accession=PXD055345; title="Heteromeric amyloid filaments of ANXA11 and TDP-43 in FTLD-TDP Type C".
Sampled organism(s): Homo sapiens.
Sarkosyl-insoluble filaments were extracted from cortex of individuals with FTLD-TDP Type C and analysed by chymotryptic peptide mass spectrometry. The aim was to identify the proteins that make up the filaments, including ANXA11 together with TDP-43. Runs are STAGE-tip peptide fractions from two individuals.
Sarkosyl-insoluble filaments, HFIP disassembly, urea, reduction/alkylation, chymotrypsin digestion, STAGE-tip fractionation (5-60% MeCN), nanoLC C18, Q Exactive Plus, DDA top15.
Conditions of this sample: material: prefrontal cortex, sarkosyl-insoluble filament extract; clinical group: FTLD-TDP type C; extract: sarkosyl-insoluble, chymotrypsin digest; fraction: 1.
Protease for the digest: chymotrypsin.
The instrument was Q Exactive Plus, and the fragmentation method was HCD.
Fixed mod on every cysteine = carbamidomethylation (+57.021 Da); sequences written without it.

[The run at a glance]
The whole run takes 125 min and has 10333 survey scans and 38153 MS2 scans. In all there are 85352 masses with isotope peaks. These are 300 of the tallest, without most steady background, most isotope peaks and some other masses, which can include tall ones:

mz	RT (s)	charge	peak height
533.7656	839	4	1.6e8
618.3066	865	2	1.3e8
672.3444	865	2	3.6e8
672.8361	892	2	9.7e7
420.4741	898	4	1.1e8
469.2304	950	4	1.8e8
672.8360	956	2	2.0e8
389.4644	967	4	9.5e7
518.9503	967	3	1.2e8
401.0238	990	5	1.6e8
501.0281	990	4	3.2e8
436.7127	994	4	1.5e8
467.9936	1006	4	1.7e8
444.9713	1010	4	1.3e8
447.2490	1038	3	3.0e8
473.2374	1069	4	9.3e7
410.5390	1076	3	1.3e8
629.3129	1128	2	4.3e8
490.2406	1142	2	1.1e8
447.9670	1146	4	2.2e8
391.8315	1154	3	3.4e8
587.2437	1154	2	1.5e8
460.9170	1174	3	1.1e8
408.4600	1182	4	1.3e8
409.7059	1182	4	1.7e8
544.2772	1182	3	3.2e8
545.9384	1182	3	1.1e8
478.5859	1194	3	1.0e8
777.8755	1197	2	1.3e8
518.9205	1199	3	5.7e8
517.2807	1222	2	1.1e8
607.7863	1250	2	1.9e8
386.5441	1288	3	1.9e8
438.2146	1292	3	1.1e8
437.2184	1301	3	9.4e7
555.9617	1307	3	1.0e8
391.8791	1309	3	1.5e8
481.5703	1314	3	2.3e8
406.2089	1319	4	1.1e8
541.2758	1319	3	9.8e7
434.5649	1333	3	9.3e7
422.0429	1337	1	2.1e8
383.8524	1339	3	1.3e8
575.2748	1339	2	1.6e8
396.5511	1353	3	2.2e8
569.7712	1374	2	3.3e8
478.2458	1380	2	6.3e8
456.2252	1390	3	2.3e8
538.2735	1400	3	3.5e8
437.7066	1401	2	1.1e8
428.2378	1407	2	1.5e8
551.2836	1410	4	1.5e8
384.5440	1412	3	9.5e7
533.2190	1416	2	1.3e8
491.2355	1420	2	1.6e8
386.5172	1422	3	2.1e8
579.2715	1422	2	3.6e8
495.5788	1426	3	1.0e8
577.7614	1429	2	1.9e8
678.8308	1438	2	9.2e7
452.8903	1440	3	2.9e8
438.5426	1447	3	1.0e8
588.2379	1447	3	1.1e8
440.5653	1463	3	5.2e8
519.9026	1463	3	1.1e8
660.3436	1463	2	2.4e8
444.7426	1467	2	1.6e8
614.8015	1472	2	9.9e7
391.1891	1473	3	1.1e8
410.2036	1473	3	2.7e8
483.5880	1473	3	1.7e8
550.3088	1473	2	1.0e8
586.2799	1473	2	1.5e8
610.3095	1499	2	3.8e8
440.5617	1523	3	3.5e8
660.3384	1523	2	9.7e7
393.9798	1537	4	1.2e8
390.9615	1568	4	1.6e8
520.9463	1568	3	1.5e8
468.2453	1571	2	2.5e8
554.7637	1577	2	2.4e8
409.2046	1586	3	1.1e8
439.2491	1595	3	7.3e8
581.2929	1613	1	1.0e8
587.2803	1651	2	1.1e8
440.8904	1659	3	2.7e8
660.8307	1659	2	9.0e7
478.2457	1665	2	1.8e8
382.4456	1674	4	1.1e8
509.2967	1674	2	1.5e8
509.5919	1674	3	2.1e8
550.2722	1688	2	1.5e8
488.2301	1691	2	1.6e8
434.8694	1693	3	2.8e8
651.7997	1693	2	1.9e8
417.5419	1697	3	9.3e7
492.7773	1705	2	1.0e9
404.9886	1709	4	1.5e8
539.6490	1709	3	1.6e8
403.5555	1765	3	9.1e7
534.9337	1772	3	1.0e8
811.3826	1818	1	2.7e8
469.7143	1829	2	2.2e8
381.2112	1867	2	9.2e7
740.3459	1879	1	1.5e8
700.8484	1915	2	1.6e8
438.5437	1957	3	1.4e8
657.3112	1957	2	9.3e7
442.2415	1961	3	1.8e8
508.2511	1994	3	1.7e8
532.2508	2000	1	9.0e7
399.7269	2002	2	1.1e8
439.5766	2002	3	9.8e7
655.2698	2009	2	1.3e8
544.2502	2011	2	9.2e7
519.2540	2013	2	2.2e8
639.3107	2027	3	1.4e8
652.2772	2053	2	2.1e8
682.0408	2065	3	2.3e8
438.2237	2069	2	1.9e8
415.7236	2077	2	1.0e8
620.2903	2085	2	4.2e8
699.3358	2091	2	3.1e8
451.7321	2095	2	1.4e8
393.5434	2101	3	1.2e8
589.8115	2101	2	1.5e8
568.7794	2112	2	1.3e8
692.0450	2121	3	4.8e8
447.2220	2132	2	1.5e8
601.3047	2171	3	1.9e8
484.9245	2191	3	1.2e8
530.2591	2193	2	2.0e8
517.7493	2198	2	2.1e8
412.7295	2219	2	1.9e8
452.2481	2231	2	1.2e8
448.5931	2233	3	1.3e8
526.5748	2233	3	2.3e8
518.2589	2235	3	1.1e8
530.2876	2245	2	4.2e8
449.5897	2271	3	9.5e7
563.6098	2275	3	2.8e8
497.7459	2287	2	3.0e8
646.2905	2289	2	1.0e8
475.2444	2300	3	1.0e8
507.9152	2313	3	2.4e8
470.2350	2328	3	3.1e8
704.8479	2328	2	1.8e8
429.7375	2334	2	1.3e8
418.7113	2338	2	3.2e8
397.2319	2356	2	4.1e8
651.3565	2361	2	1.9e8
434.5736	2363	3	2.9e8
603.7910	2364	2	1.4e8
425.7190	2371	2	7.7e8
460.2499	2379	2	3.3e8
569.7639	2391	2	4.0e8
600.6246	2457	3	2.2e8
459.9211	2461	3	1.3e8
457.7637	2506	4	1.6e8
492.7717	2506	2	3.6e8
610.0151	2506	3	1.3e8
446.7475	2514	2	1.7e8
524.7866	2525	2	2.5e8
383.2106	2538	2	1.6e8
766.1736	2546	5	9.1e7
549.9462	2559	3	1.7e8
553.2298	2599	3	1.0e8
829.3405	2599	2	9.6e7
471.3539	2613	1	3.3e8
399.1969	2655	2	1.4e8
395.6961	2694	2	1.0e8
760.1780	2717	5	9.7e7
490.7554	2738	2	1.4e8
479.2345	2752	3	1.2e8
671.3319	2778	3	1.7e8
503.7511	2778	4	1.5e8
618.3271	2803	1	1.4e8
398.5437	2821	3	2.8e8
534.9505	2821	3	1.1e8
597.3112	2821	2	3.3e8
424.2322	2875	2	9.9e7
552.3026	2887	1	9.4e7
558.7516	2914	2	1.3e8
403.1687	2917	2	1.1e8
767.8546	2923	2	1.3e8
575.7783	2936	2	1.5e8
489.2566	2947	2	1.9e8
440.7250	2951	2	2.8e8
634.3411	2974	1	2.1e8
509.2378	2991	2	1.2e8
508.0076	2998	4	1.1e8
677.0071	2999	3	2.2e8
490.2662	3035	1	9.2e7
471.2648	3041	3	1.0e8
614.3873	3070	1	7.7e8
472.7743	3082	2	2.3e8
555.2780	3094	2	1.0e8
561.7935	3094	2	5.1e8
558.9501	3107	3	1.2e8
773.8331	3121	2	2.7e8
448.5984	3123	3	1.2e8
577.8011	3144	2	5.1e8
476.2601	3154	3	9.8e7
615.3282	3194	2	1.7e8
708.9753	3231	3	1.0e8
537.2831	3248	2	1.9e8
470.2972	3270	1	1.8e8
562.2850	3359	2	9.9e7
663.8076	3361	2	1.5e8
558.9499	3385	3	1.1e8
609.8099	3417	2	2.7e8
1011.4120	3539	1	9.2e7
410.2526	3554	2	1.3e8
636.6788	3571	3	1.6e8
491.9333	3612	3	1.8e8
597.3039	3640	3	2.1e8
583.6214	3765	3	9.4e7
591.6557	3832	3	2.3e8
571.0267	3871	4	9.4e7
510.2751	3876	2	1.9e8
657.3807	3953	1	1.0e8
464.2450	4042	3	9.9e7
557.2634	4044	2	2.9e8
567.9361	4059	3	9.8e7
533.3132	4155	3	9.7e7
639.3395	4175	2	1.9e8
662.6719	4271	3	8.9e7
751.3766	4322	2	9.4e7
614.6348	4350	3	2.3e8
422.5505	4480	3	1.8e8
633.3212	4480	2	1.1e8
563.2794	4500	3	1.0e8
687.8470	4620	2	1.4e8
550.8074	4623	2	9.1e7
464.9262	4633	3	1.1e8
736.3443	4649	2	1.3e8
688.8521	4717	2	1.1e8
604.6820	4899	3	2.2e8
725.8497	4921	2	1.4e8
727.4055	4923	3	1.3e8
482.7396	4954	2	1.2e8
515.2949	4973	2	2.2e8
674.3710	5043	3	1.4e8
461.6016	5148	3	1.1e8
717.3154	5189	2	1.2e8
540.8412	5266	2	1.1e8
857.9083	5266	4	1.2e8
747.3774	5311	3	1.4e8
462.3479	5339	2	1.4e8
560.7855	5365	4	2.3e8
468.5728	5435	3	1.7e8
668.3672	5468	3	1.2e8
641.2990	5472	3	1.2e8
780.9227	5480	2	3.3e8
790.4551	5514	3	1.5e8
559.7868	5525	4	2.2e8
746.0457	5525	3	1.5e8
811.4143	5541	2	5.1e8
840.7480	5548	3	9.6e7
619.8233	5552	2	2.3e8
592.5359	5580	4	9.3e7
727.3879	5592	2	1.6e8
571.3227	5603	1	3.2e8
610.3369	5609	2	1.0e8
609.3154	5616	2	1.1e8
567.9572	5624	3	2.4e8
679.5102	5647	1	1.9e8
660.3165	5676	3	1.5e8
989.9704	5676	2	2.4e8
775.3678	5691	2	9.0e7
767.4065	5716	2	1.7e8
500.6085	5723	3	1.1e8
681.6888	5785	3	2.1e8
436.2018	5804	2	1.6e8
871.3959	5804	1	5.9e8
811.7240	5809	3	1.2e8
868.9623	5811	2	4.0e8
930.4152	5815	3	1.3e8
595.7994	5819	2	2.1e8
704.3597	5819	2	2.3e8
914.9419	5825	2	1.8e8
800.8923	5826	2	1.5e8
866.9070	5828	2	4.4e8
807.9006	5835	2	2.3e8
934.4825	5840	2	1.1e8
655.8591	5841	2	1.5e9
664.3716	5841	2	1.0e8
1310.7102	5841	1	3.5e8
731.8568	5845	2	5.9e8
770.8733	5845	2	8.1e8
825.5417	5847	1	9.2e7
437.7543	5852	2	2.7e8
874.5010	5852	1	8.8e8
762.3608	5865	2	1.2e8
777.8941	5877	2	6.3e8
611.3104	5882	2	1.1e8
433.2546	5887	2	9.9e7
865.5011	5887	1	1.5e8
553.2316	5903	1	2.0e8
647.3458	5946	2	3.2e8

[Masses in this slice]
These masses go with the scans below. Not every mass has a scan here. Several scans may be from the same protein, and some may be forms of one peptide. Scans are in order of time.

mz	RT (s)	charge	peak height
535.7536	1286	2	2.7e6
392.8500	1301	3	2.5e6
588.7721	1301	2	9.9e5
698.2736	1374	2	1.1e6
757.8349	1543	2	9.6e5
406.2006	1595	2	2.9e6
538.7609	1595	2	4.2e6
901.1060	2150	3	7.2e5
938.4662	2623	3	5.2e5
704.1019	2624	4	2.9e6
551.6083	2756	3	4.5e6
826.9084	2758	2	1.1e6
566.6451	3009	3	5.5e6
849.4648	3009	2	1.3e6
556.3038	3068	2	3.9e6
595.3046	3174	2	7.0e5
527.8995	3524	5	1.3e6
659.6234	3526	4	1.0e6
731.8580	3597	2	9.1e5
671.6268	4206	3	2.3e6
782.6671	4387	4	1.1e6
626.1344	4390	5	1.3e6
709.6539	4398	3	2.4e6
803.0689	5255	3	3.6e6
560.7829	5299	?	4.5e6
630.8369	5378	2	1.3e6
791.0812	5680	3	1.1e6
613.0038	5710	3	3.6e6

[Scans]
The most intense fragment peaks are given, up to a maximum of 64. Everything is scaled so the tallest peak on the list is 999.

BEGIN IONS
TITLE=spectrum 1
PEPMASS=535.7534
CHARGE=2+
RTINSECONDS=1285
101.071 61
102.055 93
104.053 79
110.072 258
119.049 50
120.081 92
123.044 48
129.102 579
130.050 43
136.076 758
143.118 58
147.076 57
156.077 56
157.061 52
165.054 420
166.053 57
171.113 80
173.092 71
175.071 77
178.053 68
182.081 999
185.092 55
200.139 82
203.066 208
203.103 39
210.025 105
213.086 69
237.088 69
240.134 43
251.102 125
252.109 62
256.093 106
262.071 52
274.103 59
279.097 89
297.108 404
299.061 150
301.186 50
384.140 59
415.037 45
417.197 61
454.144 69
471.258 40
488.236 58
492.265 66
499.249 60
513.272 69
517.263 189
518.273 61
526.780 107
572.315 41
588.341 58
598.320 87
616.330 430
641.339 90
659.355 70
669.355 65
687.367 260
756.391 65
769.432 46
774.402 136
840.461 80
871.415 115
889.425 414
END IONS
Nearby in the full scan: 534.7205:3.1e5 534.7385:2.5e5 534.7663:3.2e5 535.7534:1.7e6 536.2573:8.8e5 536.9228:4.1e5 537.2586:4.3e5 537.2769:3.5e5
Assignments:
immonium Y: 136.076
internal GL-28: 143.118
internal GL: 171.113
internal SD-28: 175.071
y1: 182.081
b2-18: 185.092
internal SD: 203.066
b2: 203.103
y2-18: 279.097
y2: 297.108
y3: 384.140
b6-18: 499.249
b6: 517.263
b8-18: 669.355
b8: 687.367
b9-18: 756.391
b9: 774.402
b10-18: 871.415
b10: 889.425
Interpretation: TTGLSGGLSDY
Confidence in the match: 98%
Source protein: Forkhead box protein G1 (FOXG1, P55316)

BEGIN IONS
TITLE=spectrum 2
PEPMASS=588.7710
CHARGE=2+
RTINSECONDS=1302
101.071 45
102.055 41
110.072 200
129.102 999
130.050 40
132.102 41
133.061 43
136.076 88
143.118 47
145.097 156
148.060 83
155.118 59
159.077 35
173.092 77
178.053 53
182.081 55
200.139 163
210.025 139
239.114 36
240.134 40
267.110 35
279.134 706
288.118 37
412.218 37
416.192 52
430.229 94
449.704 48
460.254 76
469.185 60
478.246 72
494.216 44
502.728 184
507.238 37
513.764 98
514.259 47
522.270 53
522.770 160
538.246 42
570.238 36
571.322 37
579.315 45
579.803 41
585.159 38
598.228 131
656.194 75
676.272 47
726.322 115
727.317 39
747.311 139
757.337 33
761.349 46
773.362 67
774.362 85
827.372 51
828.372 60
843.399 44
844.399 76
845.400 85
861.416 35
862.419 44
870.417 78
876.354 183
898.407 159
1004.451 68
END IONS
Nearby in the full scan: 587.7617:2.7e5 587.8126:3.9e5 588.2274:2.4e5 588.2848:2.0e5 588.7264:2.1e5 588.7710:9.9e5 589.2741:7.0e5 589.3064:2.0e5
Assignments:
immonium E: 102.055
immonium H: 110.072
immonium Y: 136.076
a2: 145.097
b2: 173.092
y1: 182.081
y2: 279.134
b4-18: 412.218
y3: 416.192
b4: 430.229
b8(2+): 449.704
internal AMEH: 469.185
y8-17(2+): 494.216
y8(2+): 502.728
y9(2+): 538.246
y5: 676.272
y6: 747.311
b7: 761.349
a8: 870.417
y7: 876.354
b8: 898.407
y8: 1004.451
Interpretation: TAKEAMEHPY
Confidence in the match: 99%
Source protein: Casein kinase II subunit alpha' (CSNK2A2, P19784)

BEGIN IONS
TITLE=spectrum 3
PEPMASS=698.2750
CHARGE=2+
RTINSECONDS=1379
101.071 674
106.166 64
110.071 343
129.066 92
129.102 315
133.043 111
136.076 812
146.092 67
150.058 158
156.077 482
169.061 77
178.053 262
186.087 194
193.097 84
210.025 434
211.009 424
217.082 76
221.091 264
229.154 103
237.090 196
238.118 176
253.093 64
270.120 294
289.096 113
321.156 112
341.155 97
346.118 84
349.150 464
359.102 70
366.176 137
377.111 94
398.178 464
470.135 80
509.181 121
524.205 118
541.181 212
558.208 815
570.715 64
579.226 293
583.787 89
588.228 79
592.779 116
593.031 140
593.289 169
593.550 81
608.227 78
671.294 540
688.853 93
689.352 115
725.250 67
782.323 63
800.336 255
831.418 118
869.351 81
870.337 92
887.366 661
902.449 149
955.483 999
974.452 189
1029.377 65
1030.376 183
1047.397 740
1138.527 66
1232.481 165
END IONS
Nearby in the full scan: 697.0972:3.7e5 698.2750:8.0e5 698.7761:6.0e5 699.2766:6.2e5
Assignments:
immonium Q: 101.071
immonium H: 110.071
internal GA: 129.066
immonium C(cam): 133.043
immonium Y: 136.076
y1: 156.077
internal GQ: 186.087
a2: 193.097
internal SE: 217.082
b2: 221.091
y2-17: 253.093
y2: 270.120
internal QC: 289.096
a3: 321.156
y3: 341.155
internal GQC: 346.118
b3: 349.150
internal CSE-18: 359.102
internal CSE: 377.111
y4: 398.178
b4: 509.181
y9(2+): 524.205
y5-17: 541.181
y5: 558.208
y10-18(2+): 579.226
y10(2+): 588.228
y11-17(2+): 608.227
y6: 671.294
b6: 725.250
y7-18: 782.323
y7: 800.336
y8-18: 869.351
y8-17: 870.337
y8: 887.366
y9-17: 1030.376
y9: 1047.397
y11: 1232.481
Interpretation: YGQCSEICGANH
Confidence in the match: 99%
Source protein: Cytochrome c oxidase subunit 2 (MT-CO2, P00403)

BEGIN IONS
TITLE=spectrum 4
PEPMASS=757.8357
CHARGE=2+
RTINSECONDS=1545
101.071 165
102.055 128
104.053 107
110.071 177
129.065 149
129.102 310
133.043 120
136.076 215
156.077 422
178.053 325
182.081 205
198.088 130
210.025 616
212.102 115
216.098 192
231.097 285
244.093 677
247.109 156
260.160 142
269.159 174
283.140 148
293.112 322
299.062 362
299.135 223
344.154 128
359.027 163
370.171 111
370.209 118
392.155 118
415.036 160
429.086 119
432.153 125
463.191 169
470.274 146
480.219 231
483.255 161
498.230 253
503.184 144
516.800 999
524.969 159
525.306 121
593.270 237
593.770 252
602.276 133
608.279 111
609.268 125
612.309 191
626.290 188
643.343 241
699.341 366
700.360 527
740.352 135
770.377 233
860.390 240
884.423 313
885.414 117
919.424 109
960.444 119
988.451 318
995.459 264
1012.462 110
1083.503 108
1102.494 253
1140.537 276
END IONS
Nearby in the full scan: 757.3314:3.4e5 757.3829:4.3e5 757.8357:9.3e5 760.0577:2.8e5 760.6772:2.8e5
Assignments:
a2: 101.071
immonium M: 104.053
immonium H: 110.071
b2: 129.065
y1: 156.077
a3: 216.098
b3: 244.093
y2: 269.159
internal GNTA: 344.154
b5: 432.153
y10-17(2+): 498.230
b6: 503.184
y6: 612.309
y7: 699.341
y8: 770.377
y9: 884.423
y10-17: 995.459
y11: 1083.503
y12: 1140.537
Interpretation: GADMGAQNASGNTALH
Confidence in the match: 99%
Source protein: SH3 and multiple ankyrin repeat domains protein 3 (SHANK3, Q9BYB0)

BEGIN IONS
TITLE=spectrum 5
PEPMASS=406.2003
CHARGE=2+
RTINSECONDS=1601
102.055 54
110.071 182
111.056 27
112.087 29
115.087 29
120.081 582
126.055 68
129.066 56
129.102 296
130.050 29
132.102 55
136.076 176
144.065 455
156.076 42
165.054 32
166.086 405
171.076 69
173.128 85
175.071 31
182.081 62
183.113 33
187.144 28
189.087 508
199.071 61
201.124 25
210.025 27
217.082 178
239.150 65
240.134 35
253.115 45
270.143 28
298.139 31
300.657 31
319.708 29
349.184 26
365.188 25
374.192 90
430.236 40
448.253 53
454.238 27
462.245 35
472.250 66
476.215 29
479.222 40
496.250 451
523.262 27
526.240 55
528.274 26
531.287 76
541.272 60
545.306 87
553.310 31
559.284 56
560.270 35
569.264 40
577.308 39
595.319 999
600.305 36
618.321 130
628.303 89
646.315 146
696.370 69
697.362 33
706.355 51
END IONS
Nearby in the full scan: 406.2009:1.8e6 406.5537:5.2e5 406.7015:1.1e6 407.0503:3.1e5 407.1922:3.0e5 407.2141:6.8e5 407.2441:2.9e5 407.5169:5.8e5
Assignments:
immonium R-17: 112.087
immonium F: 120.081
y1: 166.086
internal TV-28: 173.128
internal SS: 175.071
internal TV-18: 183.113
a2: 189.087
b2-18: 199.071
internal TV: 201.124
b2: 217.082
y2: 253.115
b3-18: 298.139
b4-18: 454.238
b4: 472.250
y4-17: 479.222
y4: 496.250
a5: 531.287
b5-18: 541.272
b5: 559.284
y5-18: 577.308
y5: 595.319
a6: 618.321
b6-18: 628.303
b6: 646.315
y6: 696.370
Interpretation: DTVRSSF
Confidence in the match: 99%
Source protein: SH3 and multiple ankyrin repeat domains protein 3 (SHANK3, Q9BYB0)

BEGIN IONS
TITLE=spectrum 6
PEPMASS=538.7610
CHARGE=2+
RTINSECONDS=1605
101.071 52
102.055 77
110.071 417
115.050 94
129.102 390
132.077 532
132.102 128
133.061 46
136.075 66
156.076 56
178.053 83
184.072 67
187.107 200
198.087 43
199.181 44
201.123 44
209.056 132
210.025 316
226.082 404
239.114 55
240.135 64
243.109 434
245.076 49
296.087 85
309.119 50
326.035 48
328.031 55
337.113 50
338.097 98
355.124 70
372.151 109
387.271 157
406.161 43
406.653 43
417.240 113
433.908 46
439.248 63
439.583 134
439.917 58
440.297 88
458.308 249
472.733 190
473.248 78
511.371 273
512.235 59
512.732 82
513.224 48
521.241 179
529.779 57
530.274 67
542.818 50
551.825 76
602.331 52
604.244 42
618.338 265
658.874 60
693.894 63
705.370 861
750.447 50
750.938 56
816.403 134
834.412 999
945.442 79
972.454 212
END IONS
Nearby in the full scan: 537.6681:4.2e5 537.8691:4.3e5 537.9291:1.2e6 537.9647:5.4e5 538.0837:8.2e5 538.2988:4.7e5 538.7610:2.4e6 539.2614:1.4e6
Assignments:
immonium Q: 101.071
immonium E: 102.055
y1: 132.102
b2-17: 226.082
b2: 243.109
b3-17: 355.124
b3: 372.151
y3: 387.271
y4-18: 440.297
y4: 458.308
y8-18(2+): 472.733
y5: 618.338
y6: 705.370
y7-18: 816.403
y7: 834.412
y8-17: 945.442
Interpretation: NQESCARVL
Confidence in the match: 99%
Source protein: SH3 and multiple ankyrin repeat domains protein 3 (SHANK3, Q9BYB0)

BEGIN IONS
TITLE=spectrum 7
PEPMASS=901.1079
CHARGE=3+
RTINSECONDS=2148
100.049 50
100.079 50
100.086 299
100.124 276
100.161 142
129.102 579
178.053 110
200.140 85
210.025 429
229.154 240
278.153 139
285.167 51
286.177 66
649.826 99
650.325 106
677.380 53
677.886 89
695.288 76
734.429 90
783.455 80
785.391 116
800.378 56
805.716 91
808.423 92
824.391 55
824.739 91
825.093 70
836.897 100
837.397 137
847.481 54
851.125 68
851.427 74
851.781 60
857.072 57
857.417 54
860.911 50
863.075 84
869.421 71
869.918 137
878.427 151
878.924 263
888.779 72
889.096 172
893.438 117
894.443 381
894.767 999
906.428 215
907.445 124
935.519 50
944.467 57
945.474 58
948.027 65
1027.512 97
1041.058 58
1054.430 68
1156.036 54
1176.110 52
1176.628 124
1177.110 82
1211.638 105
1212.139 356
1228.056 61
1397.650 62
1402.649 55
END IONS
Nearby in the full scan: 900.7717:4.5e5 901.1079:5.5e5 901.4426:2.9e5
Assignments:
y2: 229.154
b2: 285.167
y3: 286.177
b10(2+): 649.826
b10(2+)+i: 650.325
b12(2+): 785.391
y21(3+): 805.716
y15(2+): 836.897
y15(2+)+i: 837.397
b14-18(2+): 869.421
b14-18(2+)+i: 869.918
b14(2+): 878.427
b14(2+)+i: 878.924
precursor-17(3+): 894.767
y9: 944.467
y9+i: 945.474
b8: 1027.512
Interpretation: QRLQEEKDRDRDADQESNISGPL picked at isotope +2
Confidence in the match: 90%
Source protein: SH3 and multiple ankyrin repeat domains protein 3 (SHANK3, Q9BYB0)

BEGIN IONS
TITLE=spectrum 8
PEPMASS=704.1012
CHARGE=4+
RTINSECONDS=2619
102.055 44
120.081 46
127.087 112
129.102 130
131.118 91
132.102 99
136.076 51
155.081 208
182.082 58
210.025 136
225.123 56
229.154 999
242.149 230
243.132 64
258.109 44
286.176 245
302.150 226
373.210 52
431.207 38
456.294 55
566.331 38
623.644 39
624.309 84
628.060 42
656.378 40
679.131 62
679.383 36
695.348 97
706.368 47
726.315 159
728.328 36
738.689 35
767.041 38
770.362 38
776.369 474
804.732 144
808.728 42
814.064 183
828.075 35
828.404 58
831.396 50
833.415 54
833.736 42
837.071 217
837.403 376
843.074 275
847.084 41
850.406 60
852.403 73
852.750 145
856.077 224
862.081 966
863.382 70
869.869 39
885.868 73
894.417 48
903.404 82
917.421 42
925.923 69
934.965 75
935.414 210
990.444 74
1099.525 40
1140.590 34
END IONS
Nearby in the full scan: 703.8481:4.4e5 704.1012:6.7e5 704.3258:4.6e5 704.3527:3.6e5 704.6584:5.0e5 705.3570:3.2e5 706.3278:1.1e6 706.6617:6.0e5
Assignments:
immonium E: 102.055
internal GP-28: 127.087
y1: 132.102
internal GP: 155.081
b2-17: 225.123
y2: 229.154
b2: 242.149
internal QE: 258.109
y3: 286.176
y4: 373.210
b15(3+): 623.644
b11(2+): 706.368
b19(3+): 776.369
b20(3+): 814.064
b13-17(2+): 833.415
b21(3+): 843.074
b22(3+): 862.081
y16(2+): 894.417
b15(2+): 934.965
b9: 1140.590
Interpretation: LQRLQEEKDRDRDADQESNISGPL picked at isotope +1
Confidence in the match: 90%
Source protein: SH3 and multiple ankyrin repeat domains protein 3 (SHANK3, Q9BYB0)

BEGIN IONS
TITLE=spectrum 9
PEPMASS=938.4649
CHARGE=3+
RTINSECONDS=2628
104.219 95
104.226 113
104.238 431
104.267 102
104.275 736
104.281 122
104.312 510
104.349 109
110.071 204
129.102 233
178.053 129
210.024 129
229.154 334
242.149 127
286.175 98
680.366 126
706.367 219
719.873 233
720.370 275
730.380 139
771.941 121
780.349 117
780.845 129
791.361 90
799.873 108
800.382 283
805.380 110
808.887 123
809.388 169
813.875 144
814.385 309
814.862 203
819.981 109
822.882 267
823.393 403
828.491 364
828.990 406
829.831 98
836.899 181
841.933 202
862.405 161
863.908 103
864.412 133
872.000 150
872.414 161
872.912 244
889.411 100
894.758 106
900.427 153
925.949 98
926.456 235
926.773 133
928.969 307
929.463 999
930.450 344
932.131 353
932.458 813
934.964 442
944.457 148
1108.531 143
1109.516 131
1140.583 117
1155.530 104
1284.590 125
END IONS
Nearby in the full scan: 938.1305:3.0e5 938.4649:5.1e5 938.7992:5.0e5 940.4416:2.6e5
Assignments:
y2: 229.154
b2: 242.149
y3: 286.175
b11(2+): 706.367
y15(2+): 836.899
b13(2+): 841.933
b15-18(2+): 925.949
y9-18: 926.456
precursor-18(3+): 932.131
precursor-17(3+): 932.458
b15(2+): 934.964
y9: 944.457
b9: 1140.583
b19-17(2+): 1155.530
Interpretation: LQRLQEEKDRDRDADQESNISGPL picked at isotope +1
Confidence in the match: 90%
Source protein: SH3 and multiple ankyrin repeat domains protein 3 (SHANK3, Q9BYB0)

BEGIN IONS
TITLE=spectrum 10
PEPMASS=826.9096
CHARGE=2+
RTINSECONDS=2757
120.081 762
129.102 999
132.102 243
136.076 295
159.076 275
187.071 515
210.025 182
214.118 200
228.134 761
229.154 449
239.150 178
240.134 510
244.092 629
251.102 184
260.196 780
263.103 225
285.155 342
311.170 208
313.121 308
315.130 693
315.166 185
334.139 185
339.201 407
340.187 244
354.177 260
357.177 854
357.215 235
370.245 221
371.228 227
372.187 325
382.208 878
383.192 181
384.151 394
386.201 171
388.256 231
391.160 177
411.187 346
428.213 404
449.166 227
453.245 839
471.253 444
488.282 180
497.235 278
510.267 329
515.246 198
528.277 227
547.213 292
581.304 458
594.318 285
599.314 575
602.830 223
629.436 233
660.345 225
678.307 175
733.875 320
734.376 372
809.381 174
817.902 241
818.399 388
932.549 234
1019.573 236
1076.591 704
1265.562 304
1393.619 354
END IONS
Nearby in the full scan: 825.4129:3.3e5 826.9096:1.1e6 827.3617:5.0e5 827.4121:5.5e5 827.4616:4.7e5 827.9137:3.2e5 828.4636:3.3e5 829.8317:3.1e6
Assignments:
immonium F: 120.081
y1: 132.102
a2: 159.076
b2: 187.071
y2: 260.196
b3: 334.139
y3-18: 370.245
y3-17: 371.228
y3: 388.256
internal FDQ: 391.160
b4: 449.166
y11-17(2+): 594.318
y11(2+): 602.830
y5: 629.436
y12(2+): 660.345
y13(2+): 733.875
y13(2+)+i: 734.376
precursor-18(2+): 817.902
precursor-17(2+): 818.399
y8: 932.549
y9: 1019.573
y10: 1076.591
b12: 1265.562
b13: 1393.619
Interpretation: GEFDQGSSSEKIQKL
Confidence in the match: 90%
Source protein: Chymotrypsinogen A (P00766, Bos taurus), a common contaminant

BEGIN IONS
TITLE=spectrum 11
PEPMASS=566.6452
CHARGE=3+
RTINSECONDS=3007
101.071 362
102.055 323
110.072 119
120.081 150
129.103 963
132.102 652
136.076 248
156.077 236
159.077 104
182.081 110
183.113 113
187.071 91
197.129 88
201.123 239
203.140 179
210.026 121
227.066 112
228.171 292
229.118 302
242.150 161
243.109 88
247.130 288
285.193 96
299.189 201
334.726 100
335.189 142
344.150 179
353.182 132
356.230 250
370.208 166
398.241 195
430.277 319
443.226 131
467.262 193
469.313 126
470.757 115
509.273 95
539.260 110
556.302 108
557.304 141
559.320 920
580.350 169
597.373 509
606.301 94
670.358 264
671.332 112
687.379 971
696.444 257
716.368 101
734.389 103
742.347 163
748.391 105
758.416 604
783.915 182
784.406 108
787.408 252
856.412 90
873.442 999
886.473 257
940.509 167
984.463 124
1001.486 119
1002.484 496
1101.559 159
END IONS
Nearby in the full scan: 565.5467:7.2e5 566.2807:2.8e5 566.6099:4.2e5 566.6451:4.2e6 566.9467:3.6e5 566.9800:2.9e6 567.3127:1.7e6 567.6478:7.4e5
Assignments:
immonium Q: 101.071
immonium E: 102.055
y1: 132.102
internal DA-28: 159.077
internal DA: 187.071
internal VE-28: 201.123
y2: 203.140
b2: 228.171
internal VE: 229.118
internal QL: 242.150
b5(2+): 299.189
y6-18(2+): 335.189
b3: 356.230
internal QLQ: 370.208
y4: 430.277
b4: 469.313
b8(2+): 470.757
y5: 559.320
b5-17: 580.350
b5: 597.373
y11-18(2+): 606.301
y6-17: 670.358
y6: 687.379
b6: 696.444
b13(2+): 748.391
y7: 758.416
b14(2+): 783.915
y8-17: 856.412
y8: 873.442
b8: 940.509
y9: 1002.484
y10: 1101.559
Interpretation: VKQLQVEDAQERAAL
Confidence in the match: 99%
Source protein: SH3 and multiple ankyrin repeat domains protein 3 (SHANK3, Q9BYB0)

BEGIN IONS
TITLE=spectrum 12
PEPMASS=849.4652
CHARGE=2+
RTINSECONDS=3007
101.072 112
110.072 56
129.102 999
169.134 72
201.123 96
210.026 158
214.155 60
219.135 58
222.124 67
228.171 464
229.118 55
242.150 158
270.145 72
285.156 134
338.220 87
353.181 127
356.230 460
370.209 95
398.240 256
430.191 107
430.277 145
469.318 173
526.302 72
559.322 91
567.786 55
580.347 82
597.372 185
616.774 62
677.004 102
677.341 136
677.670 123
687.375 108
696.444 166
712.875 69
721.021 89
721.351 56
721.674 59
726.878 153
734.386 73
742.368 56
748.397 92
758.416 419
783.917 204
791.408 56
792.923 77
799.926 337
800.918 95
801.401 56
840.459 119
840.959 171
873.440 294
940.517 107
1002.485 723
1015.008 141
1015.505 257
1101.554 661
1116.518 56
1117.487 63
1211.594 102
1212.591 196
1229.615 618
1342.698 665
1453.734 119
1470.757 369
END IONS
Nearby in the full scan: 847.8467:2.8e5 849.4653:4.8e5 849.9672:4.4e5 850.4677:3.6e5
The same neutral mass as scan 11, in a different charge state and at about the same time. The peaks in common include that scan's b14(2+), y4, y5, y6, y7, y8, y9 and y10.
Assignments:
immonium Q: 101.072
internal VE-28: 201.123
internal QL-28: 214.155
b2: 228.171
internal VE: 229.118
internal QL: 242.150
b3-18: 338.220
b3: 356.230
internal QLQ: 370.209
y4: 430.277
b4: 469.318
y5: 559.322
b5-17: 580.347
b5: 597.372
y6: 687.375
b6: 696.444
b12(2+): 712.875
y13-18(2+): 726.878
b13(2+): 748.397
y7: 758.416
b14(2+): 783.917
y14(2+): 799.926
precursor-18(2+): 840.459
precursor-18(2+)+i: 840.959
y8: 873.440
b8: 940.517
y9: 1002.485
y10: 1101.554
y11-18: 1211.594
y11-17: 1212.591
y11: 1229.615
y12: 1342.698
y13-17: 1453.734
y13: 1470.757
Interpretation: VKQLQVEDAQERAAL
Confidence in the match: 99%
Source protein: SH3 and multiple ankyrin repeat domains protein 3 (SHANK3, Q9BYB0)

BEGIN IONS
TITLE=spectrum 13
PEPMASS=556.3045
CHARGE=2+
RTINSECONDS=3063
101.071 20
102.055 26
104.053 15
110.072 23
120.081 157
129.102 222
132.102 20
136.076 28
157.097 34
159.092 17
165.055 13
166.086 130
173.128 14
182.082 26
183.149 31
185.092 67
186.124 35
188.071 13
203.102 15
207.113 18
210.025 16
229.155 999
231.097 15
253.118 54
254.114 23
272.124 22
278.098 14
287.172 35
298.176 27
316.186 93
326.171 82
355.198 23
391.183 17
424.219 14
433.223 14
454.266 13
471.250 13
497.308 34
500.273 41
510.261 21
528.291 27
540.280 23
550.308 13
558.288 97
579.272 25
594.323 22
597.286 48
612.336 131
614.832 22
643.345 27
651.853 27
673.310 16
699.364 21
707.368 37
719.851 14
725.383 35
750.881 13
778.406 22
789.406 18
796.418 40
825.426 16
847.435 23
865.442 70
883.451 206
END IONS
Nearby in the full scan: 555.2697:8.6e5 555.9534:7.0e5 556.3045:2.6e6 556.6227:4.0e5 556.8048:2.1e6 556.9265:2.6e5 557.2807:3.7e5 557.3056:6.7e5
Assignments:
y1: 132.102
internal PS-28: 157.097
internal PS: 185.092
internal GK: 186.124
y2: 229.155
internal PSS-18: 254.114
internal PSS: 272.124
b3: 287.172
y3-18: 298.176
y3: 316.186
internal PLD: 326.171
b7(2+): 355.198
b9-18(2+): 433.223
internal KPLD: 454.266
b5: 497.308
y5: 500.273
b6-18: 594.323
y6-18: 597.286
b6: 612.336
b8-18: 778.406
b8: 796.418
b9-18: 865.442
b9: 883.451
Interpretation: TGKPLDPSSPL
Confidence in the match: 99%
Source protein: SH3 and multiple ankyrin repeat domains protein 3 (SHANK3, Q9BYB0)

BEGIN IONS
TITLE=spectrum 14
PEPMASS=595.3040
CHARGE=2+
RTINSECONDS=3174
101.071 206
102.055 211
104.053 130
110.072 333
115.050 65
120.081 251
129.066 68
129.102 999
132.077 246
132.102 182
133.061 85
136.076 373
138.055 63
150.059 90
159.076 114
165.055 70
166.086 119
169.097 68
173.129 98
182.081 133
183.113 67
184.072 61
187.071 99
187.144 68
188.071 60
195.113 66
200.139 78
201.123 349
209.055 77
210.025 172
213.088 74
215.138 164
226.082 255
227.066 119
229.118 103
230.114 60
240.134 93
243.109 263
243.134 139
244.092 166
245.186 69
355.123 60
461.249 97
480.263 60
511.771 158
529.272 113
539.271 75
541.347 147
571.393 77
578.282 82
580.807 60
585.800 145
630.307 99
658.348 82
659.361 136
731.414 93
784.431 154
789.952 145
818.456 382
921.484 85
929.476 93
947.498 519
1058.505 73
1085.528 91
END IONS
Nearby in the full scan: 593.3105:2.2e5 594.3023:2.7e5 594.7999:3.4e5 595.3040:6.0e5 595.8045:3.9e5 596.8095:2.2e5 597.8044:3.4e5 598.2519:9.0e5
Compared with scan 6, this peptide measures about 113.09 Da heavier. The peaks in common include that scan's b2 and y1. Moved by the same mass: that scan's y4 to 571.393 (y5 here), y6 to 818.456 (y7 here), y7 to 947.498 (y8 here).
Assignments:
immonium Q: 101.071
immonium E: 102.055
y1: 132.102
b2-17: 226.082
b2: 243.109
y2: 245.186
b3-17: 355.123
y9-18(2+): 529.272
y5: 571.393
y7: 818.456
y8: 947.498
b9: 1058.505
Interpretation: NQESCARVLL
Confidence in the match: 99%
Source protein: SH3 and multiple ankyrin repeat domains protein 3 (SHANK3, Q9BYB0)

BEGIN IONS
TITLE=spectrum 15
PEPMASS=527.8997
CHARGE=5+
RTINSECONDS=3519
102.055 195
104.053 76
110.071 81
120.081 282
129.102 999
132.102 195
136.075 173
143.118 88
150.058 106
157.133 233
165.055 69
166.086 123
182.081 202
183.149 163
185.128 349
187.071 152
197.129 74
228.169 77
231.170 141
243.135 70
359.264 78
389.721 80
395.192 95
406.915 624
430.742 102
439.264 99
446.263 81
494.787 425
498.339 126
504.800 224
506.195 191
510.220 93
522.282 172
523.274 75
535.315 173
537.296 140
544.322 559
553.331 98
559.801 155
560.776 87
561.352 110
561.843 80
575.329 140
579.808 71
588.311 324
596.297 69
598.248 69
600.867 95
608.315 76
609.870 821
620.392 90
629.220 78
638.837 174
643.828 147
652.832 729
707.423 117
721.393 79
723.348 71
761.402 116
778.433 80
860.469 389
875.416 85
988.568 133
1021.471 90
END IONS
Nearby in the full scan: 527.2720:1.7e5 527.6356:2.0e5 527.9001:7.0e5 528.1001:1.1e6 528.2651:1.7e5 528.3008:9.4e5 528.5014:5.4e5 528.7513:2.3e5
Assignments:
immonium E: 102.055
immonium H: 110.071
y1: 132.102
a2: 157.133
b2: 185.128
y2: 231.170
y3: 359.264
y11(3+): 406.915
y9(2+): 504.800
b11(2+): 559.801
b12(2+): 588.311
internal PQGEGE: 598.248
y11-18(2+): 600.867
y11(2+): 609.870
b6: 620.392
b13-18(2+): 643.828
b13(2+): 652.832
b7: 707.423
Interpretation: IAVKAHSPQGEGEIPLHRGEAVKVL
Confidence in the match: 99%
Source protein: SH3 and multiple ankyrin repeat domains protein 3 (SHANK3, Q9BYB0)

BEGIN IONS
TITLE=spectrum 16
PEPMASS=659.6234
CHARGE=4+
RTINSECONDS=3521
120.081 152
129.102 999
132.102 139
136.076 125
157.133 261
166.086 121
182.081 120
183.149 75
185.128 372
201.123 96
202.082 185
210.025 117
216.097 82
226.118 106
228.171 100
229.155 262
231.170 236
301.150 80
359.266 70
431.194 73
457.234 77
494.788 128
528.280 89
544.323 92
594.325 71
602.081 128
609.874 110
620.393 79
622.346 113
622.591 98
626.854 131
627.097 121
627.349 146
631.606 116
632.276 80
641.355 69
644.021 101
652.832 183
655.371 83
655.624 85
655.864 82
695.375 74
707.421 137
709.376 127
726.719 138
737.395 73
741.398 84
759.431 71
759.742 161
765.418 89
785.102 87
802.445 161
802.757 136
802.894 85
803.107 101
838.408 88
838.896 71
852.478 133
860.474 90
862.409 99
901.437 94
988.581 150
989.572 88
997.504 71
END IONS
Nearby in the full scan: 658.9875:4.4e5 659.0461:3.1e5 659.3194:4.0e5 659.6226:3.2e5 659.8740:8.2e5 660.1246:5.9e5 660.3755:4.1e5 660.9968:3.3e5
Same neutral mass as scan 15, at another charge and at about the same time. Shared peaks include that scan's b2, b6, b7, b13(2+), y1, y2, y3 and y11(2+).
Assignments:
y1: 132.102
a2: 157.133
b2: 185.128
y2: 231.170
y3: 359.266
y11(2+): 609.874
b6: 620.393
b13(2+): 652.832
precursor-17(4+): 655.371
precursor-17(4+)+i: 655.624
b7: 707.421
b14(2+): 709.376
b21(3+): 726.719
b22(3+): 759.742
b23(3+): 802.445
y16(2+): 852.478
Interpretation: IAVKAHSPQGEGEIPLHRGEAVKVL
Confidence in the match: 99%
Source protein: SH3 and multiple ankyrin repeat domains protein 3 (SHANK3, Q9BYB0)

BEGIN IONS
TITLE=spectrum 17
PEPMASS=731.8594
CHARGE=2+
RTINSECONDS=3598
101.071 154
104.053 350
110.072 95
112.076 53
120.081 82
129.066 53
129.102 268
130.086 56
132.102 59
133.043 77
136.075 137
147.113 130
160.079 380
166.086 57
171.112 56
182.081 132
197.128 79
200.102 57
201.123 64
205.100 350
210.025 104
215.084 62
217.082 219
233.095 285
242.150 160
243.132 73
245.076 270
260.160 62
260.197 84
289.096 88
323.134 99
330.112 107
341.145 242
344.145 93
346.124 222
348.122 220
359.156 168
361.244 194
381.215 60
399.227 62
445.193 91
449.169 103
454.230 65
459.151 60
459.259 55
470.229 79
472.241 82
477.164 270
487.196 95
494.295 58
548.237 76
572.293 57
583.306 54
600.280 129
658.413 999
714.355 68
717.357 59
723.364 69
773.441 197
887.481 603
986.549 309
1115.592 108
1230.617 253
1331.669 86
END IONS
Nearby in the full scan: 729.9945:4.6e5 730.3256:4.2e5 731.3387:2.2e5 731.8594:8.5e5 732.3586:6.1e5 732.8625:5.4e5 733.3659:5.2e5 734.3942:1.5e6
Assignments:
immonium M: 104.053
y1-18: 129.102
y1-17: 130.086
y1: 147.113
internal SL: 201.123
a2: 205.100
b2-18: 215.084
internal TD: 217.082
b2: 233.095
internal DE: 245.076
y2: 260.197
b3-18: 330.112
internal DEV: 344.145
internal TDE: 346.124
b3: 348.122
y3: 361.244
internal TDEV: 445.193
a4: 449.169
b4-18: 459.151
b4: 477.164
y6: 658.413
y7: 773.441
y8: 887.481
y9: 986.549
y10: 1115.592
y11: 1230.617
y12: 1331.669
Interpretation: MTDEVNDPSLTIK
Confidence in the match: 99%
Source protein: Cytochrome c oxidase subunit 2 (MT-CO2, P00403)

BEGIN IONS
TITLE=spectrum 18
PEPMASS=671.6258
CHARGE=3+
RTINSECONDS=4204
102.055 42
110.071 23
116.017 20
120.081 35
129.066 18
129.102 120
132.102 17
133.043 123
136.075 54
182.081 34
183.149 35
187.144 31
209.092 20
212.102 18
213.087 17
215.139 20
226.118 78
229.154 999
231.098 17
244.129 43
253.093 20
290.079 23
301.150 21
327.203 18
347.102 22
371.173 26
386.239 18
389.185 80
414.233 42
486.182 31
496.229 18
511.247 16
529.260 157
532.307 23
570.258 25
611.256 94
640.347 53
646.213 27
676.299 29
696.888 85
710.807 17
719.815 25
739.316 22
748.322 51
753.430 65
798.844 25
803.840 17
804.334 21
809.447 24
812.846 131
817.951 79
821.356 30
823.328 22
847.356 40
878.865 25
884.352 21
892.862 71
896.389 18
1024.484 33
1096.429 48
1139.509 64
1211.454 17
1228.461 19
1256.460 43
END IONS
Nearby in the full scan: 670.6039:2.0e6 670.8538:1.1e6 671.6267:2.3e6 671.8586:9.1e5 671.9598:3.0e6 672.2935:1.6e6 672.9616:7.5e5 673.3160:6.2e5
Assignments:
immonium E: 102.055
immonium H: 110.071
immonium F: 120.081
y1: 132.102
immonium C(cam): 133.043
internal PN: 212.102
internal DP: 213.087
b2-18: 226.118
y2: 229.154
b2: 244.129
internal HD: 253.093
internal EC: 290.079
b3: 301.150
internal GEC: 347.102
y3-18: 371.173
a4: 386.239
y3: 389.185
b4: 414.233
internal PDSGE: 486.182
internal PNFH: 496.229
b5-18: 511.247
b5: 529.260
b10(2+): 570.258
internal PNFHD: 611.256
internal PDSGEC: 646.213
b12(2+): 676.299
b13-18(2+): 710.807
b13(2+): 719.815
b14-18(2+): 739.316
b14(2+): 748.322
b15-18(2+): 803.840
b15-17(2+): 804.334
b15(2+): 812.846
b16-17(2+): 884.352
b16(2+): 892.862
b9: 1024.484
b10: 1139.509
Interpretation: DKGLDPNFHDPDSGECPL
Confidence in the match: 99%
Source protein: SH3 and multiple ankyrin repeat domains protein 3 (SHANK3, Q9BYB0)

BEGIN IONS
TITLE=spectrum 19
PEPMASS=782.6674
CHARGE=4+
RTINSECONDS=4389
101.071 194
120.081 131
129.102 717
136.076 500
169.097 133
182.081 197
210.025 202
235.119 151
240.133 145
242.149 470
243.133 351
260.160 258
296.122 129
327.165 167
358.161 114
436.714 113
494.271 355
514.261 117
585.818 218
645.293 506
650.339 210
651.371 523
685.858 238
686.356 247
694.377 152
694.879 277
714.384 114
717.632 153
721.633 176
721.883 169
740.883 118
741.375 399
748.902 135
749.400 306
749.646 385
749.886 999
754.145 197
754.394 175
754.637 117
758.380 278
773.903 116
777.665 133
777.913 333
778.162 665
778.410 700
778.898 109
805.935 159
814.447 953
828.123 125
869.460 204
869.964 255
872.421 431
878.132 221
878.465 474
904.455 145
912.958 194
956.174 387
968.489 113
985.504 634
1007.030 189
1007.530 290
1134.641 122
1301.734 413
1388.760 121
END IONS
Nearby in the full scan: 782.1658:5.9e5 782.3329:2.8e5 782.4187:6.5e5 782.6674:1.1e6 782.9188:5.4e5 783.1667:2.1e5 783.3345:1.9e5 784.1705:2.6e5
Assignments:
a1: 101.071
internal PA: 169.097
internal PH: 235.119
internal PAA: 240.133
y2-18: 242.149
y2-17: 243.133
y2: 260.160
internal PAAS: 327.165
b8(2+): 436.714
y4: 494.271
b11(2+): 585.818
b6: 645.293
b12(2+): 650.339
y12(2+): 651.371
b13(2+): 685.858
b13(2+)+i: 686.356
y6: 694.377
y13(2+): 694.879
y21(3+): 714.384
y14-17(2+): 721.883
b14-18(2+): 740.883
b14-17(2+): 741.375
b14(2+): 749.886
b7: 758.380
precursor-18(4+): 777.665
precursor-17(4+): 777.913
precursor-17(4+)+i: 778.162
precursor-17(4+)+2i: 778.410
y16-17(2+): 805.935
y16(2+): 814.447
b17(2+): 869.460
y17-17(2+): 869.964
b8: 872.421
b26(3+): 878.132
y17(2+): 878.465
b18-17(2+): 904.455
b18(2+): 912.958
b28(3+): 956.174
b9-17: 968.489
b9: 985.504
y20(2+): 1007.030
y20(2+)+i: 1007.530
y12: 1301.734
y13: 1388.760
Interpretation: QRSASDINLKGEAQPAASPGPSLRSLPHQL picked at isotope +2
Confidence in the match: 90%
Source protein: SH3 and multiple ankyrin repeat domains protein 3 (SHANK3, Q9BYB0)

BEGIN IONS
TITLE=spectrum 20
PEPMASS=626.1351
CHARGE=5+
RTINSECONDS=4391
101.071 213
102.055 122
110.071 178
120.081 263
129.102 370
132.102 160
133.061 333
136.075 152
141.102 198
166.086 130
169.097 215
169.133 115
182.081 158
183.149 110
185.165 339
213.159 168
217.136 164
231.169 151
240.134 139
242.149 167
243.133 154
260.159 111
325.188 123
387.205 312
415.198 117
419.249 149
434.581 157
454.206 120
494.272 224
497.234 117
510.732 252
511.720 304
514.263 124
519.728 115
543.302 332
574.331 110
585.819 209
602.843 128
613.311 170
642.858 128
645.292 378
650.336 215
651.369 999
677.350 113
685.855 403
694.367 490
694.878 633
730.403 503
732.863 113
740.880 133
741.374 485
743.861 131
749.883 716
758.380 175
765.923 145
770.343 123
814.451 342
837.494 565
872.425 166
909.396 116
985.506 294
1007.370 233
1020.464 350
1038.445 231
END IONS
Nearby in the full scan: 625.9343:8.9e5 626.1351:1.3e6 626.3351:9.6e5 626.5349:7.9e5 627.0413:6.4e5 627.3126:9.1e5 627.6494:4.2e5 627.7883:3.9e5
Assignments:
a1: 101.071
immonium E: 102.055
immonium H: 110.071
y1: 132.102
internal PA-28: 141.102
internal PA: 169.097
internal PAA: 240.134
y2-18: 242.149
y2-17: 243.133
y2: 260.159
y12(3+): 434.581
y4: 494.272
y16(3+): 543.302
y10(2+): 574.331
b11(2+): 585.819
y11(2+): 602.843
y12-17(2+): 642.858
b6: 645.292
b12(2+): 650.336
y12(2+): 651.369
b13(2+): 685.855
y14(2+): 730.403
b14-18(2+): 740.880
b14-17(2+): 741.374
b14(2+): 749.883
b7: 758.380
y15(2+): 765.923
y16(2+): 814.451
b8: 872.425
b9: 985.506
Interpretation: QRSASDINLKGEAQPAASPGPSLRSLPHQL picked at isotope +1
Confidence in the match: 99%
Source protein: SH3 and multiple ankyrin repeat domains protein 3 (SHANK3, Q9BYB0)

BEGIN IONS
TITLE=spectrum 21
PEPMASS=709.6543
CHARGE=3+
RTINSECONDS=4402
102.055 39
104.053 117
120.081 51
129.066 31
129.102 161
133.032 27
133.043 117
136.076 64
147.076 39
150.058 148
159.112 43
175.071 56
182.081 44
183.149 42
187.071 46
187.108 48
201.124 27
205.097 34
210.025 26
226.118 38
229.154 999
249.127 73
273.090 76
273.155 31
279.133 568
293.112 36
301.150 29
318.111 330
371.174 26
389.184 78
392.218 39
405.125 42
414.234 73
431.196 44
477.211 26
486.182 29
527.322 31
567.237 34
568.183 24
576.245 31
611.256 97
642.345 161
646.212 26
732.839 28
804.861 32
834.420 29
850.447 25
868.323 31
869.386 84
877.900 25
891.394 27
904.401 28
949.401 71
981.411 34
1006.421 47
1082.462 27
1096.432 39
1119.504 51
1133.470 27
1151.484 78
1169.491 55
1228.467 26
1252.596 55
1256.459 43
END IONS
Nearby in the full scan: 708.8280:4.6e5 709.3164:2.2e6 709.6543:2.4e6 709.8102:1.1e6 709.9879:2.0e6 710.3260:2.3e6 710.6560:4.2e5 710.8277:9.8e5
Assignments:
immonium E: 102.055
immonium F: 120.081
immonium C(cam): 133.043
a2: 201.124
y2: 229.154
internal DKG: 301.150
y3-18: 371.174
y3: 389.184
b4: 414.234
internal PDSGE: 486.182
b5: 527.322
internal PNFHD: 611.256
b6: 642.345
internal PDSGEC: 646.212
b13(2+): 732.839
b15(2+): 804.861
b16(2+): 869.386
b17(2+): 949.401
b11: 1252.596
Interpretation: LDKGLDPNFHDPDSGECPL picked at isotope +1
Confidence in the match: 90%
Source protein: SH3 and multiple ankyrin repeat domains protein 3 (SHANK3, Q9BYB0)

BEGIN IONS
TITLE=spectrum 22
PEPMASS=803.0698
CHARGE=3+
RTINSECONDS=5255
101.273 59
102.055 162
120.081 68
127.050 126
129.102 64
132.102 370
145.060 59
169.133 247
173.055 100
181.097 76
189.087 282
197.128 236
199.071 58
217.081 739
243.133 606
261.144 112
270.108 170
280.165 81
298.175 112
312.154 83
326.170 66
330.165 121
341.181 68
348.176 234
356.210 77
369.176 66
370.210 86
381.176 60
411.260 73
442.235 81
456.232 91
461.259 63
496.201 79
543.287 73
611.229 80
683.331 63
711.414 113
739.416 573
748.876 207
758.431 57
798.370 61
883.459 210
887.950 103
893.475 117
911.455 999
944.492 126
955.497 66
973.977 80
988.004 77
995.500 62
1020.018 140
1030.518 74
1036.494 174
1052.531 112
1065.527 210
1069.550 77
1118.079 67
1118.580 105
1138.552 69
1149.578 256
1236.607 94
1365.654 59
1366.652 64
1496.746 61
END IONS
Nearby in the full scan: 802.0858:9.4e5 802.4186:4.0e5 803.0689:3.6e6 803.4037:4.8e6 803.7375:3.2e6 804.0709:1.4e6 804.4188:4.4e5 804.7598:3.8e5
Assignments:
immonium E: 102.055
y1: 132.102
a2: 145.060
internal PV-28: 169.133
b2: 173.055
internal ES-28: 189.087
internal PV: 197.128
internal ES-18: 199.071
internal ES: 217.081
y2-18: 243.133
y2: 261.144
b3: 270.108
internal PTV-18: 280.165
internal PTV: 298.175
internal DPV: 312.154
internal PVE: 326.170
y3-18: 330.165
a4: 341.181
y3: 348.176
b4: 369.176
internal PGPE: 381.176
internal PTVI: 411.260
b9(2+): 456.232
y4: 461.259
internal PGPED: 496.201
internal PGPEDD: 611.229
y14(2+): 748.876
y7: 758.431
b8: 798.370
a9: 883.459
b9: 911.455
y18(2+): 955.497
b19(2+): 973.977
y19(2+): 1020.018
b20(2+): 1030.518
b11: 1065.527
y20(2+): 1069.550
y21(2+): 1118.079
y21(2+)+i: 1118.580
b22(2+): 1138.552
y14: 1496.746
Interpretation: GDPVESRGLPGPEDDKPTVISEL
Confidence in the match: 99%
Source protein: SH3 and multiple ankyrin repeat domains protein 3 (SHANK3, Q9BYB0)

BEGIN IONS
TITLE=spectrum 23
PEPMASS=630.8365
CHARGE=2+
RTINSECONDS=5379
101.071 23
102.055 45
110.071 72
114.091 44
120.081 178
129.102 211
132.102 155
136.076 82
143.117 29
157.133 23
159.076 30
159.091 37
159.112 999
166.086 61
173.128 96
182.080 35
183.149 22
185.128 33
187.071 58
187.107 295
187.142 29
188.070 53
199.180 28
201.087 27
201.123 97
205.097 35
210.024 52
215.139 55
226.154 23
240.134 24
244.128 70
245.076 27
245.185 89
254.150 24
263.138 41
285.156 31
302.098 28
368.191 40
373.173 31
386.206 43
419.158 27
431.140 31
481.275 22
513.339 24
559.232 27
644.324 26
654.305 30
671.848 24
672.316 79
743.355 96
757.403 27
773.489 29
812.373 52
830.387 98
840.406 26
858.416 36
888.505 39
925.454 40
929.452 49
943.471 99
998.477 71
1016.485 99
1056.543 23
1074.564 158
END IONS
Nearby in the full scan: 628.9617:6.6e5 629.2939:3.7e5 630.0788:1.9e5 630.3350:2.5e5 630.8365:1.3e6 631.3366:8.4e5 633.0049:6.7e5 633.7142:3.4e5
Assignments:
immonium E: 102.055
y1-18: 114.091
y1: 132.102
internal LA-28: 157.133
internal AS: 159.076
a2: 159.112
internal SL-28: 173.128
internal LA: 185.128
internal GE: 187.071
b2: 187.107
internal SL: 201.123
b3: 244.128
internal ED: 245.076
y2: 245.185
internal GED: 302.098
b4: 373.173
internal GEDE: 431.140
b8-18: 840.406
b8: 858.416
y8: 888.505
b9: 929.452
b10-18: 998.477
b10: 1016.485
y10: 1074.564
Interpretation: SVGEDEKLASLL
Confidence in the match: 99%
Source protein: SH3 and multiple ankyrin repeat domains protein 3 (SHANK3, Q9BYB0)

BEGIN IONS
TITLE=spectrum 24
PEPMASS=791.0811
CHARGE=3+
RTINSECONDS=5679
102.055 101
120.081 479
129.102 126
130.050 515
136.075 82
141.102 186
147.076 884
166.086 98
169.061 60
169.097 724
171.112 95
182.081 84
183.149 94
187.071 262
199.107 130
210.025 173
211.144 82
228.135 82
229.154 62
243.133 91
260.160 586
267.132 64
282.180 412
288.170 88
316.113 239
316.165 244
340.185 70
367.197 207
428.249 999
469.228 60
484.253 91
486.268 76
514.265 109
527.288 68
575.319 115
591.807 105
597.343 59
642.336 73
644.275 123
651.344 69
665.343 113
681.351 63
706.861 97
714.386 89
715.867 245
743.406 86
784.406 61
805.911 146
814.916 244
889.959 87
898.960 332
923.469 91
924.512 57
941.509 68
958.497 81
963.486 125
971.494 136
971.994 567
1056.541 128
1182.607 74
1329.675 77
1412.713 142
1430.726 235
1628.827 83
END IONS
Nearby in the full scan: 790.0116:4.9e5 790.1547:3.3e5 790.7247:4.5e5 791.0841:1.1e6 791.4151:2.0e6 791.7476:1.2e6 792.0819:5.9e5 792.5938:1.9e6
Assignments:
immonium E: 102.055
immonium F: 120.081
y1-17: 130.050
internal PA-28: 141.102
y1: 147.076
internal PA: 169.097
internal TP-28: 171.112
internal PI-28: 183.149
internal TP: 199.107
internal PI: 211.144
y2-17: 243.133
y2: 260.160
internal PAL: 282.180
internal PAF: 316.165
internal PIE: 340.185
internal PTPA: 367.197
y4: 428.249
internal PIEE: 469.228
internal PAFPA: 484.253
internal PTPAF: 514.265
b10(2+): 527.288
y5: 575.319
b11(2+): 591.807
b12(2+): 665.343
b13-18(2+): 706.861
b7: 714.386
b13(2+): 715.867
y7: 743.406
b15-18(2+): 805.911
b15(2+): 814.916
b17-18(2+): 889.959
b17(2+): 898.960
y9: 941.509
b18-18(2+): 963.486
b20(2+): 1056.541
b11: 1182.607
b12: 1329.675
b13-18: 1412.713
b13: 1430.726
b15: 1628.827
Interpretation: RGAKAETPIEEFTPTPAFPALQ
Confidence in the match: 99%
Source protein: SH3 and multiple ankyrin repeat domains protein 3 (SHANK3, Q9BYB0)

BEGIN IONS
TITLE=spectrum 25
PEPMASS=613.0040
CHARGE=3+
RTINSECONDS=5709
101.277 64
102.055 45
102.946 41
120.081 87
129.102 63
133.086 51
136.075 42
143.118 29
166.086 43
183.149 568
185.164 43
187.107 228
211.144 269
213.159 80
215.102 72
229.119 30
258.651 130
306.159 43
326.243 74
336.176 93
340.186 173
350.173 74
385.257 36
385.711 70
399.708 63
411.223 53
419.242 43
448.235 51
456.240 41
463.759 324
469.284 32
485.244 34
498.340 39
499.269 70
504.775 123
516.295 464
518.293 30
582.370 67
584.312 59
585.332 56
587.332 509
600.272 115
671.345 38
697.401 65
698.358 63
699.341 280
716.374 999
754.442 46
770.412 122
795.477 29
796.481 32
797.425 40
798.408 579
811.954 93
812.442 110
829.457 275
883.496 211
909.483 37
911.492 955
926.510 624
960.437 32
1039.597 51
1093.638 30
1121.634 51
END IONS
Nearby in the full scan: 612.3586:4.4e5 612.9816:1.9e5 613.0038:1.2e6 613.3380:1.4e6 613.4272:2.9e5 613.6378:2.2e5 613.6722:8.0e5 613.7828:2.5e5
Assignments:
immonium E: 102.055
internal LP-28: 183.149
internal VL-28: 185.164
a2: 187.107
internal LP: 211.144
internal VL: 213.159
b2: 215.102
y4(2+): 258.651
y2: 306.159
internal PIE: 340.186
b6(2+): 350.173
b7(2+): 399.708
internal PIEA: 411.223
y3: 419.242
y8(2+): 463.759
internal NRVV: 469.284
internal VDNR: 485.244
y4-17: 499.269
b9(2+): 504.775
y4: 516.295
y5: 587.332
b5: 600.272
a6: 671.345
y6-18: 698.358
b6: 699.341
y6: 716.374
y13(2+): 754.442
a7: 770.412
b7: 798.408
y14(2+): 811.954
y7: 829.457
a8: 883.496
y8-17: 909.483
b8: 911.492
y8: 926.510
y9: 1039.597
a10: 1093.638
b10: 1121.634
Interpretation: DVDNRVVLPIEAPIRM
Confidence in the match: 99%
Source protein: Cytochrome c oxidase subunit 2 (MT-CO2, P00403)

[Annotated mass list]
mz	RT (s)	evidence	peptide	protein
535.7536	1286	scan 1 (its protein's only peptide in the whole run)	TTGLSGGLSDY	FOXG1 (rests on one peptide)
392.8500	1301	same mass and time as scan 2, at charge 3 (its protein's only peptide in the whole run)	TAKEAMEHPY	CSNK2A2 (rests on one peptide)
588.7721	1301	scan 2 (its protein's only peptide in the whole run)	TAKEAMEHPY	CSNK2A2 (rests on one peptide)
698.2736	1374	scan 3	YGQCSEICGANH	MT-CO2
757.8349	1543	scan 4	GADMGAQNASGNTALH	SHANK3
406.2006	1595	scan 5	DTVRSSF	SHANK3
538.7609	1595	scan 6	NQESCARVL	SHANK3
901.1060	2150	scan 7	QRLQEEKDRDRDADQESNISGPL picked at isotope +2	SHANK3
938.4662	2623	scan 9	LQRLQEEKDRDRDADQESNISGPL picked at isotope +1	SHANK3
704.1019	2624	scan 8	LQRLQEEKDRDRDADQESNISGPL picked at isotope +1	SHANK3
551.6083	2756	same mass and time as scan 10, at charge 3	GEFDQGSSSEKIQKL	Chymotrypsinogen A (P00766) of Bos taurus, a contaminant
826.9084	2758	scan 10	GEFDQGSSSEKIQKL	Chymotrypsinogen A (P00766) of Bos taurus, a contaminant
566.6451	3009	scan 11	VKQLQVEDAQERAAL	SHANK3
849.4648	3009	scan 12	VKQLQVEDAQERAAL	SHANK3
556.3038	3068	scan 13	TGKPLDPSSPL	SHANK3
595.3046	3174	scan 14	NQESCARVLL	SHANK3
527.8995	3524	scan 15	IAVKAHSPQGEGEIPLHRGEAVKVL	SHANK3
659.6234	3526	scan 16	IAVKAHSPQGEGEIPLHRGEAVKVL	SHANK3
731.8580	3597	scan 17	MTDEVNDPSLTIK	MT-CO2
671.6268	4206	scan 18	DKGLDPNFHDPDSGECPL	SHANK3
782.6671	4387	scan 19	QRSASDINLKGEAQPAASPGPSLRSLPHQL picked at isotope +2	SHANK3
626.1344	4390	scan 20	QRSASDINLKGEAQPAASPGPSLRSLPHQL picked at isotope +1	SHANK3
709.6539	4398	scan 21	LDKGLDPNFHDPDSGECPL picked at isotope +1	SHANK3
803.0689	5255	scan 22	GDPVESRGLPGPEDDKPTVISEL	SHANK3
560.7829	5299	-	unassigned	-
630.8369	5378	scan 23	SVGEDEKLASLL	SHANK3
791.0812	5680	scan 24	RGAKAETPIEEFTPTPAFPALQ	SHANK3
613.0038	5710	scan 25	DVDNRVVLPIEAPIRM	MT-CO2

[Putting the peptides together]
- Scans 3, 17 and 25: 3 peptides of Cytochrome c oxidase subunit 2 (MT-CO2, P00403). These scans cover residues 86-98, 137-152 and 193-204 of its 227 residues.
- Scans 4, 5, 6, 7, 8, 9, 11, 12, 13, 14, 15, 16, 18, 19, 20, 21, 22, 23 and 24: 15 peptides of SH3 and multiple ankyrin repeat domains protein 3 (SHANK3, Q9BYB0). These scans cover residues 210-228, 348-363, 369-378, 446-475, 477-500, 552-576, 662-683, 857-868, 924-930, 1030-1044, 1173-1183 and 1550-1572 of its 1806 residues.